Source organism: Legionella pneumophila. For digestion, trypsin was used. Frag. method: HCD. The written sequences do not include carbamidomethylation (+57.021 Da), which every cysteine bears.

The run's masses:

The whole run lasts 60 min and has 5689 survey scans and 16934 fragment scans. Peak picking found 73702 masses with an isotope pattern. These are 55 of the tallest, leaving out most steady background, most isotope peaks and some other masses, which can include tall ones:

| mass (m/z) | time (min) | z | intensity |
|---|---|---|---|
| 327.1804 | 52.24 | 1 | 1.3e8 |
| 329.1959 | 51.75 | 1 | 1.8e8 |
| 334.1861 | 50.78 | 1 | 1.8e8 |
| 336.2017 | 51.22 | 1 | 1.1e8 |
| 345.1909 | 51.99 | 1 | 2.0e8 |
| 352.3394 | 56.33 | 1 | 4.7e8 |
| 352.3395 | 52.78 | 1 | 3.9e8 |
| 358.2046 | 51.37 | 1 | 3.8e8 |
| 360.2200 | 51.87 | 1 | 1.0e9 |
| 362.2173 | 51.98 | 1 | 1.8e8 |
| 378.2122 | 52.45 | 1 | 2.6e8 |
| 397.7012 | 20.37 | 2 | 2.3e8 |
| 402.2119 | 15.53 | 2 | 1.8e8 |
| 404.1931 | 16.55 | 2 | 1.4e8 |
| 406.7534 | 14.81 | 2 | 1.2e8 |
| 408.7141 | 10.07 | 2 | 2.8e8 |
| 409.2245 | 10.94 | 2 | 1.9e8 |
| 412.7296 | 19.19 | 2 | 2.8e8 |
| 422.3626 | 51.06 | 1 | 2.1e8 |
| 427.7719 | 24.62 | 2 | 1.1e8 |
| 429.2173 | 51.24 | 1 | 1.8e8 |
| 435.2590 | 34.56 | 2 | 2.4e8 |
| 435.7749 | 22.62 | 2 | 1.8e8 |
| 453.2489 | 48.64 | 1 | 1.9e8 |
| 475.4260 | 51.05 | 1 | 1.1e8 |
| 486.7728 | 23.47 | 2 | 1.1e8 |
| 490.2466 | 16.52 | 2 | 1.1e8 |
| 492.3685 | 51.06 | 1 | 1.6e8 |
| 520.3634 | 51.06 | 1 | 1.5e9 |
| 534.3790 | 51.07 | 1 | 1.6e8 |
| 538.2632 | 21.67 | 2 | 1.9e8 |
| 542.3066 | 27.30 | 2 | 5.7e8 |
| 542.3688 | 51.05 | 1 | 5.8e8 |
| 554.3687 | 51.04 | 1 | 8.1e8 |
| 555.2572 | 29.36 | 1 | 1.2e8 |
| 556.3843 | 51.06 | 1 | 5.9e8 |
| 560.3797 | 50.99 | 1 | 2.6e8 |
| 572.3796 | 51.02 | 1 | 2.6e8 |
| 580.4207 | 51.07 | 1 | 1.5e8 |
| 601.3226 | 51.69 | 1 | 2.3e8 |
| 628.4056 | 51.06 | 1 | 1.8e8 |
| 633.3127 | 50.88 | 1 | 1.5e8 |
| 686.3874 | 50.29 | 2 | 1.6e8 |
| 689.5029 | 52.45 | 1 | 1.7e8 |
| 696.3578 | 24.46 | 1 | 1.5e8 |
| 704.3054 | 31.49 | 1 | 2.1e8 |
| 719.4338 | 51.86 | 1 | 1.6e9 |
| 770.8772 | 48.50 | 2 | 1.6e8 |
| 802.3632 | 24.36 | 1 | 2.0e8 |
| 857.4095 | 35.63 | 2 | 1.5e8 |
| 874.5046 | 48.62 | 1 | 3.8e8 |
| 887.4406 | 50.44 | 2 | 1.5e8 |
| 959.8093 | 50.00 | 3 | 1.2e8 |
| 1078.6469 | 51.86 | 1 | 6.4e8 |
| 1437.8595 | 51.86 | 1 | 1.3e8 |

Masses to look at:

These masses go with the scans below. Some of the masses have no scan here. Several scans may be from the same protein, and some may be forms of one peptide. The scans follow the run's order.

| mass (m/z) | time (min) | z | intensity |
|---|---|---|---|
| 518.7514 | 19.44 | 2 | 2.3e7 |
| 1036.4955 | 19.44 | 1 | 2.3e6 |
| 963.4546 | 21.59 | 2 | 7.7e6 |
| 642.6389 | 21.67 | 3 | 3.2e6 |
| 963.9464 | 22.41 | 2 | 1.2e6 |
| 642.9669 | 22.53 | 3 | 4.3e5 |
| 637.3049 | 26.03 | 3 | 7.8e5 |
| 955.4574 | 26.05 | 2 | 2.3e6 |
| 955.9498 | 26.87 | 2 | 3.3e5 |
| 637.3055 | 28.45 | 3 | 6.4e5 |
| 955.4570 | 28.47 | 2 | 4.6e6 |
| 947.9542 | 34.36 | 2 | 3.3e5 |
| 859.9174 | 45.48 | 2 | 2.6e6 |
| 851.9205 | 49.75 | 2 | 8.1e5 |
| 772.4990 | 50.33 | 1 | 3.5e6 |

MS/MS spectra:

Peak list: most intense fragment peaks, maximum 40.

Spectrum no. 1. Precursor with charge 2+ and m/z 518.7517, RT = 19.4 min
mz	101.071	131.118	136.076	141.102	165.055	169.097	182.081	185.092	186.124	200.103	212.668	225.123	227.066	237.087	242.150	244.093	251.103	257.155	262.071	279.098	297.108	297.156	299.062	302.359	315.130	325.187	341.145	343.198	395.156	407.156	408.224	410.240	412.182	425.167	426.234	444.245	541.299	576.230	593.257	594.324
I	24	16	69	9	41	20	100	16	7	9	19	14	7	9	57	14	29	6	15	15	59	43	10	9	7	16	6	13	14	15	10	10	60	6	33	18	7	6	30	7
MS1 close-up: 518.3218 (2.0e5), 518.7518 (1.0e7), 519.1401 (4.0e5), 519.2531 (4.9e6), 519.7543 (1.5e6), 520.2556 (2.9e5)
Leading candidate: LQTTPAQDY (confidence 0.99)
Annotation: imm(Q) = 101.071, imm(Y) = 136.076, internal-PA-CO = 141.102, internal-PA = 169.097, y1 = 182.081, internal-AQ = 200.103, b2-NH3 = 225.123, b2 = 242.150, internal-QD = 244.093, y2-H2O = 279.098, y2 = 297.108, internal-PAQ = 297.156, internal-AQD = 315.130, b3-H2O = 325.187, b3 = 343.198, y3-H2O = 407.156, internal-PAQD = 412.182, y3 = 425.167, b4-H2O = 426.234, b4 = 444.245, b5 = 541.299, y5-NH3 = 576.230, y5 = 593.257, b6-H2O = 594.324

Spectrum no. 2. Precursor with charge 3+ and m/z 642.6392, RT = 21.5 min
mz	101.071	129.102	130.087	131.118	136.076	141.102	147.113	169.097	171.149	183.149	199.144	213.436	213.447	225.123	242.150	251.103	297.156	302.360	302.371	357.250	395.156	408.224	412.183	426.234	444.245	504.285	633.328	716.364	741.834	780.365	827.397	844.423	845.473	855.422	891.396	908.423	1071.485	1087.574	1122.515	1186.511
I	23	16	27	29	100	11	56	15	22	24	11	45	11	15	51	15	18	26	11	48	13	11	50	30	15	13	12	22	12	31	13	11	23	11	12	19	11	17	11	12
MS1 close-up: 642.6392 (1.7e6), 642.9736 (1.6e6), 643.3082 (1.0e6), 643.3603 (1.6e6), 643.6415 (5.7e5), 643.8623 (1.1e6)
Relative to scan 1, the neutral mass is about 889.41 Da heavier. Shared peaks include scan 1's b2 and b4. Shifted by that mass: scan 1's y1 to 1071.485 (y8 here), y2 to 1186.511 (y9 here).
Leading candidate: LQTTPAQDYQM(ox)EM(ox)PIK (confidence 0.99)
Annotation: imm(Q) = 101.071, y1-H2O = 129.102, y1-NH3 = 130.087, imm(Y) = 136.076, internal-PA-CO = 141.102, y1 = 147.113, internal-PA = 169.097, b2-NH3 = 225.123, b2 = 242.150, internal-PAQ = 297.156, y3 = 357.250, internal-PAQD = 412.183, b4-H2O = 426.234, b4 = 444.245, y4 = 504.285, y5 = 633.328, y6-CH4SO = 716.364, y12++ = 741.834, y6 = 780.365, y7-CH4SO = 844.423, b8 = 855.422, y7-NH3 = 891.396, y7 = 908.423, y8 = 1071.485, y9-CH4SO = 1122.515, y9 = 1186.511

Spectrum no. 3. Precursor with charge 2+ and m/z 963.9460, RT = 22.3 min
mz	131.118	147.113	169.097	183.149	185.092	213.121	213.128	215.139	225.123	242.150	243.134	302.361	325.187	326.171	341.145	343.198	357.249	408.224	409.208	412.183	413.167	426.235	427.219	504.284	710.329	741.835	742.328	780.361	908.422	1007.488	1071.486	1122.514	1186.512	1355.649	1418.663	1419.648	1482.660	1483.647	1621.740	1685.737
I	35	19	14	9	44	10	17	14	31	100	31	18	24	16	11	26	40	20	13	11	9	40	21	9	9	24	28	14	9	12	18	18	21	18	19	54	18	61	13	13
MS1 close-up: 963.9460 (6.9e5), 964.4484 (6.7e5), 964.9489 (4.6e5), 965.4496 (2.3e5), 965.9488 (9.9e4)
Against scan 1, the neutral mass is about 890.39 Da heavier. Shared peaks include that scan's b2 and b3. Shifted by that mass: that scan's y5 to 1483.647 (y12 here).
Leading candidate: LQTTPAQDYEM(ox)EM(ox)PIK (confidence 0.90)
Annotation: y1 = 147.113, internal-PA = 169.097, b2-NH3 = 225.123, b2 = 242.150, b3-H2O = 325.187, b3-NH3 = 326.171, b3 = 343.198, y3 = 357.249, internal-PAQD = 412.183, b4-H2O = 426.235, b4-NH3 = 427.219, y4 = 504.284, y12-CH4SO++ = 710.329, y12++ = 742.328, y6 = 780.361, y12-CH4SO = 1419.648, y12 = 1483.647, y14-CH4SO = 1621.740, y14 = 1685.737

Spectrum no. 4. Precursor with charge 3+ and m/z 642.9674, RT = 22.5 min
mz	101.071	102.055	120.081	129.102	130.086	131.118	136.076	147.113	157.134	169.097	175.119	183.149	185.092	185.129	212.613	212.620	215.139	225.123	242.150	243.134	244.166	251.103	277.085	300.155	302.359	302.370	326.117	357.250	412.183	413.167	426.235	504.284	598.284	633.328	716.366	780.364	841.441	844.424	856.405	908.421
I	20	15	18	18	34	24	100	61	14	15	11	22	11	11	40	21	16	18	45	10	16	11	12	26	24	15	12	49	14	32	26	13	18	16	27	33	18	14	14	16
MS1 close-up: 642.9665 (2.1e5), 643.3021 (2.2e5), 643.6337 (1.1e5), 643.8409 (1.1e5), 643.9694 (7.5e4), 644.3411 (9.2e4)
Same neutral mass as scan 3, in a different charge state and at about the same time. Shared peaks include that scan's b2, y1, y3, y4 and y6.
Leading candidate: LQTTPAQDYEM(ox)EM(ox)PIK (confidence 0.90)
Annotation: imm(Q) = 101.071, imm(E) = 102.055, y1-H2O = 129.102, y1-NH3 = 130.086, imm(Y) = 136.076, y1 = 147.113, internal-PA = 169.097, b2-NH3 = 225.123, b2 = 242.150, internal-EM(ox) = 277.085, internal-TTP = 300.155, y3 = 357.250, internal-PAQD = 412.183, b4-H2O = 426.235, y4 = 504.284, y5 = 633.328, y6-CH4SO = 716.366, y6 = 780.364

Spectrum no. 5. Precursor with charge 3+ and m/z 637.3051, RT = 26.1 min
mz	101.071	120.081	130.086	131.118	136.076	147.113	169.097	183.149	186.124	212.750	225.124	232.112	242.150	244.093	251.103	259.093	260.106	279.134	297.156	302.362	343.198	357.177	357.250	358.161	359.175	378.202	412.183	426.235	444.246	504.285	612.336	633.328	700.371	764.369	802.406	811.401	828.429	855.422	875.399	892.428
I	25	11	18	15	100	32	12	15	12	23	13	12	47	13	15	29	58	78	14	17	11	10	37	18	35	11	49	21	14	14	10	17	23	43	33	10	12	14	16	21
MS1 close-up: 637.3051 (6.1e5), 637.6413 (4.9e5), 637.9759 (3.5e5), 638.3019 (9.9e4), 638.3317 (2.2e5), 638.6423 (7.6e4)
Relative to scan 2, this peptide measures about 16.00 Da lighter. The peaks in common include that scan's b2, b4, b8, y1, y3, y4 and y5. Moved by the same mass: that scan's y6 to 764.369, y7 to 892.428.
Leading candidate: LQTTPAQDYQMEM(ox)PIK (confidence 0.99)
Annotation: imm(Q) = 101.071, y1-NH3 = 130.086, imm(Y) = 136.076, y1 = 147.113, internal-PA = 169.097, b2-NH3 = 225.124, internal-QM-CO = 232.112, b2 = 242.150, internal-QD = 244.093, internal-QM = 260.106, internal-PAQ = 297.156, b3 = 343.198, y3 = 357.250, internal-PAQD = 412.183, b4-H2O = 426.235, b4 = 444.246, y4 = 504.285, b6 = 612.336, y5 = 633.328, y6-CH4SO = 700.371, y6 = 764.369, y7-CH4SO = 828.429, b8 = 855.422, y7-NH3 = 875.399, y7 = 892.428

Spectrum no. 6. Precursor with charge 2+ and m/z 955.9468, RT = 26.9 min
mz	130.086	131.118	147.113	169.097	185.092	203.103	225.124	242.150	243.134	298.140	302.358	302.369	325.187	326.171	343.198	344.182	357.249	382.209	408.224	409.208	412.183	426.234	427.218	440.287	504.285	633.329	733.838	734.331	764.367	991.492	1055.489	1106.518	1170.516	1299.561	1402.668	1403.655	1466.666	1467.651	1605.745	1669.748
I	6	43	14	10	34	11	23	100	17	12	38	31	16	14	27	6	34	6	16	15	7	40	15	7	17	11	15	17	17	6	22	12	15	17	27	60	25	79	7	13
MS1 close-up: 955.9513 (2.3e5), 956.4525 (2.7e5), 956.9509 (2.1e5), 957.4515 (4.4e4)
Against scan 3, the neutral mass is about 16.00 Da lighter. Shared peaks include that scan's b2, b3, y1, y3 and y4. Shifted by that mass, divided by the ion's charge: that scan's y6 to 764.367, y12 to 1467.651, y12++ to 734.331, y14 to 1669.748.
Leading candidate: LQTTPAQDYEMEM(ox)PIK (confidence 0.99)
Annotation: y1-NH3 = 130.086, y1 = 147.113, internal-PA = 169.097, internal-TT-H2O = 185.092, internal-TT = 203.103, b2-NH3 = 225.124, b2 = 242.150, b3-H2O = 325.187, b3-NH3 = 326.171, b3 = 343.198, y3 = 357.249, internal-PAQD = 412.183, b4-H2O = 426.234, b4-NH3 = 427.218, y4-CH4SO = 440.287, y4 = 504.285, y5 = 633.329, y12++ = 734.331, y6 = 764.367, y10 = 1299.561, y12-CH4SO = 1403.655, y12 = 1467.651, y14-CH4SO = 1605.745, y14 = 1669.748

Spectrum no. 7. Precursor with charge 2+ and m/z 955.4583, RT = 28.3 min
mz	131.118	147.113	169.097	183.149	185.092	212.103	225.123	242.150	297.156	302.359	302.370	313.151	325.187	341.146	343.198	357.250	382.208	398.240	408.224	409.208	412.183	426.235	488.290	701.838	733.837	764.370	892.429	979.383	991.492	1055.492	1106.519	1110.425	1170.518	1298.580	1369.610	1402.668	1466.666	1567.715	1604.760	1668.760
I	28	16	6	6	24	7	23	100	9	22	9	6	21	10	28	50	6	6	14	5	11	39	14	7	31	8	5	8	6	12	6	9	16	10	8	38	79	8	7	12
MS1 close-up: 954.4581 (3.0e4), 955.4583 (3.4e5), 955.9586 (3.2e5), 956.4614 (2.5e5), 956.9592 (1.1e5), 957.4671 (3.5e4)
The same neutral mass as scan 5, in a different charge state, but 2 min later. A modification may sit on another residue here, which would move the fragments between the two sites. The peaks in common include scan 5's b2, b3, y1, y3, y6 and y7.
Leading candidate: LQTTPAQDYQM(ox)EMPIK (confidence 0.98)
Annotation: y1 = 147.113, internal-PA = 169.097, b2-NH3 = 225.123, b2 = 242.150, internal-PAQ = 297.156, b3-H2O = 325.187, b3 = 343.198, y3 = 357.250, internal-PAQD = 412.183, b4-H2O = 426.235, y4 = 488.290, y12-CH4SO++ = 701.838, y12++ = 733.837, y6 = 764.370, y7 = 892.429, y8-CH4SO = 991.492, y8 = 1055.492, y9-CH4SO = 1106.519, y9 = 1170.518, y10 = 1298.580, y11 = 1369.610, y12-CH4SO = 1402.668, y12 = 1466.666, y13 = 1567.715, y14-CH4SO = 1604.760, y14 = 1668.760

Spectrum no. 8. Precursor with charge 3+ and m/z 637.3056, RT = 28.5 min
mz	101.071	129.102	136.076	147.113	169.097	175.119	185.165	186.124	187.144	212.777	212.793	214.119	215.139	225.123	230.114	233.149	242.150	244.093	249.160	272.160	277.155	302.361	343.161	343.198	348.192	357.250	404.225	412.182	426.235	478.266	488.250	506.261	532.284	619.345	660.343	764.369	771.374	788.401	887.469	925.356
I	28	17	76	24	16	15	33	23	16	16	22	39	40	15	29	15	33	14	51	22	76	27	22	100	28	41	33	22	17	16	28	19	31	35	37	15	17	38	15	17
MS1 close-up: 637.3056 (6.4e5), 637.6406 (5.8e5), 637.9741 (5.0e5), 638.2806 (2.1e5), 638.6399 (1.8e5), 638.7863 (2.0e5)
The same precursor as scan 5, but 2 min later. A modification may sit on another residue here, which would move the fragments between the two sites. The peaks in common include that scan's b2, b3, y1, y3 and y6.
Leading candidate: LQTTPAQDYQM(ox)EMPIK (confidence 0.60); alternatively LQTTPAQDYQMEM(ox)PIK (confidence 0.25)
Annotation (first sequence): imm(Q) = 101.071, y1-H2O = 129.102, imm(Y) = 136.076, y1 = 147.113, b2-NH3 = 225.123, b2 = 242.150, b3 = 343.198, y3 = 357.250, internal-PAQD = 412.182, b4-H2O = 426.235, y6 = 764.369

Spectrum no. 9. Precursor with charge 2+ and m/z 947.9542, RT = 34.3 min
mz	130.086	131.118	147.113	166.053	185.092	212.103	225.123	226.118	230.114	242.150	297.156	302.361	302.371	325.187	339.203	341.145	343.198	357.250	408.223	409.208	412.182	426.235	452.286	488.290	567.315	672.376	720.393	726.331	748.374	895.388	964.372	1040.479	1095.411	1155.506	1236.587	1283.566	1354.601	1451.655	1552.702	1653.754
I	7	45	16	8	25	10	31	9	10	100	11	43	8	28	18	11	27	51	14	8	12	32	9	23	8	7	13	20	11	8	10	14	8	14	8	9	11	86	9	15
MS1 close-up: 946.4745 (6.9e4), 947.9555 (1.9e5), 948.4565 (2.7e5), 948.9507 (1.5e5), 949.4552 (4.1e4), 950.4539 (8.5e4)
Against scan 6, this peptide measures about 15.99 Da lighter. Shared peaks include that scan's b2, b3, y1 and y3. Moved by the same mass, divided by the ion's charge: that scan's y4 to 488.290, y6 to 748.374, y10 to 1283.566, y12 to 1451.655, y12++ to 726.331.
Leading candidate: LQTTPAQDYEMEMPIK (confidence 0.99)
Annotation: y1-NH3 = 130.086, y1 = 147.113, internal-QT-H2O = 212.103, b2-NH3 = 225.123, internal-QT = 230.114, b2 = 242.150, internal-PAQ = 297.156, b3-H2O = 325.187, b3 = 343.198, y3 = 357.250, internal-PAQD = 412.182, b4-H2O = 426.235, y4 = 488.290, y12++ = 726.331, y6 = 748.374, y8 = 1040.479, y9 = 1155.506, y10 = 1283.566, y11 = 1354.601, y12 = 1451.655, y13 = 1552.702, y14 = 1653.754

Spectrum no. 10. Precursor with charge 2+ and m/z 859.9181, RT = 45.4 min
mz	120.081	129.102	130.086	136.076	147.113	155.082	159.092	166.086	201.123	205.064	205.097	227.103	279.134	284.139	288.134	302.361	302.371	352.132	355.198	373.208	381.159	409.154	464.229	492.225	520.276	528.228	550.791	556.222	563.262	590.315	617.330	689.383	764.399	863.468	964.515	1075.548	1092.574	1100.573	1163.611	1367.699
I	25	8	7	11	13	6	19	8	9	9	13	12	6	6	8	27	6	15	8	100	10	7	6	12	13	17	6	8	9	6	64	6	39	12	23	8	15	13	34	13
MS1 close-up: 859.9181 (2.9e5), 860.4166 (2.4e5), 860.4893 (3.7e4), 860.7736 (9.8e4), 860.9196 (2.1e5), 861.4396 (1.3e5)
Leading candidate: FGM(ox)GFAQTVFPFPEK (confidence 0.99)
Annotation: imm(F) = 120.081, y1-H2O = 129.102, y1-NH3 = 130.086, y1 = 147.113, internal-TV = 201.123, internal-GM(ox) = 205.064, b2 = 205.097, internal-PE = 227.103, b3-CH4SO = 288.134, b3 = 352.132, y3-H2O = 355.198, y3 = 373.208, a4 = 381.159, b4 = 409.154, b5-CH4SO = 492.225, y4 = 520.276, a5 = 528.228, b5 = 556.222, b6-CH4SO = 563.262, y5 = 617.330, y6 = 764.399, y7 = 863.468, y8 = 964.515, y9-NH3 = 1075.548, y9 = 1092.574, y10 = 1163.611, y12 = 1367.699

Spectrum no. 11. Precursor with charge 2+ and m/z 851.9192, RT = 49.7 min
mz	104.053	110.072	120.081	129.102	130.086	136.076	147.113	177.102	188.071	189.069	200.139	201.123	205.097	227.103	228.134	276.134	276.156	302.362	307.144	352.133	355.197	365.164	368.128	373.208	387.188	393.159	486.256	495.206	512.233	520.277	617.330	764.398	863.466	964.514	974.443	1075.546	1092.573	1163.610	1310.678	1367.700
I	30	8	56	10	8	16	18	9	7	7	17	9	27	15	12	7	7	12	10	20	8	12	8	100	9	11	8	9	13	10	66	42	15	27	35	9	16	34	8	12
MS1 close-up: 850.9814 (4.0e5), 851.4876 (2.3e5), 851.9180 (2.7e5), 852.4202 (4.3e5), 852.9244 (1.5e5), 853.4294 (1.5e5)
Relative to scan 10, this peptide measures about 16.00 Da lighter. The peaks in common include scan 10's y4, y5, y6, y7, y8, y9, y10 and y12. Moved by the same mass: that scan's b4 to 393.159.
Leading candidate: FGMGFAQTVFPFPEK (confidence 0.99)
Annotation: imm(M) = 104.053, imm(F) = 120.081, y1-H2O = 129.102, y1-NH3 = 130.086, y1 = 147.113, a2 = 177.102, internal-GM = 189.069, internal-TV = 201.123, b2 = 205.097, internal-PE = 227.103, internal-GFA = 276.134, y2 = 276.156, y3-H2O = 355.197, a4 = 365.164, y3 = 373.208, b4 = 393.159, y4 = 520.277, y5 = 617.330, y6 = 764.398, y7 = 863.466, y8 = 964.514, y9-NH3 = 1075.546, y9 = 1092.573, y10 = 1163.610, y11 = 1310.678, y12 = 1367.700

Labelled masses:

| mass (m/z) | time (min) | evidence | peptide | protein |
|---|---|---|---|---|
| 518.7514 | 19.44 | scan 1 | LQTTPAQDY | DUF945 domain-containing protein (A0AAN5T1A0) |
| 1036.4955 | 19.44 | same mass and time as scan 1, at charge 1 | LQTTPAQDY | DUF945 domain-containing protein (A0AAN5T1A0) |
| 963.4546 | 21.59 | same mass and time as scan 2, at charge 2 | LQTTPAQDYQM(ox)EM(ox)PIK | DUF945 domain-containing protein (A0AAN5T1A0) |
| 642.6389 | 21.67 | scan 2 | LQTTPAQDYQM(ox)EM(ox)PIK | DUF945 domain-containing protein (A0AAN5T1A0) |
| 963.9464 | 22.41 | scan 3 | LQTTPAQDYEM(ox)EM(ox)PIK | DUF945 domain-containing protein (A0AAN5T1A0) (or a close relative) |
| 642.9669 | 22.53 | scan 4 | LQTTPAQDYEM(ox)EM(ox)PIK | DUF945 domain-containing protein (A0AAN5T1A0) (or a close relative) |
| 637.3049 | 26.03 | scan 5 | LQTTPAQDYQMEM(ox)PIK | DUF945 domain-containing protein (A0AAN5T1A0) |
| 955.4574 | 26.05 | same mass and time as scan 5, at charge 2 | LQTTPAQDYQMEM(ox)PIK | DUF945 domain-containing protein (A0AAN5T1A0) |
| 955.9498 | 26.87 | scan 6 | LQTTPAQDYEMEM(ox)PIK | DUF945 domain-containing protein (A0AAN5T1A0) (or a close relative) |
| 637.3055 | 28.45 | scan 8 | LQTTPAQDYQM(ox)EMPIK (site uncertain) | DUF945 domain-containing protein (A0AAN5T1A0) |
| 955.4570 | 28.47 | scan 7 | LQTTPAQDYQM(ox)EMPIK | DUF945 domain-containing protein (A0AAN5T1A0) |
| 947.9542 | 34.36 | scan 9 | LQTTPAQDYEMEMPIK | DUF945 domain-containing protein (A0AAN5T1A0) (or a close relative) |
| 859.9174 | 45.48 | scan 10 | FGM(ox)GFAQTVFPFPEK | DUF945 domain-containing protein (A0AAN5T1A0) |
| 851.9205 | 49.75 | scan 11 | FGMGFAQTVFPFPEK | DUF945 domain-containing protein (A0AAN5T1A0) |
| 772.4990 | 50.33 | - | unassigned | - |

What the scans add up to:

- Scans 1, 2, 3, 4, 5, 6, 7, 8, 9, 10 and 11: 4 peptides of DUF945 domain-containing protein (JBJ86_08235, A0AAN5T1A0). These scans cover residues 88-103 and 118-132 of its 494 residues. 1 of the peptides could also come from a close relative.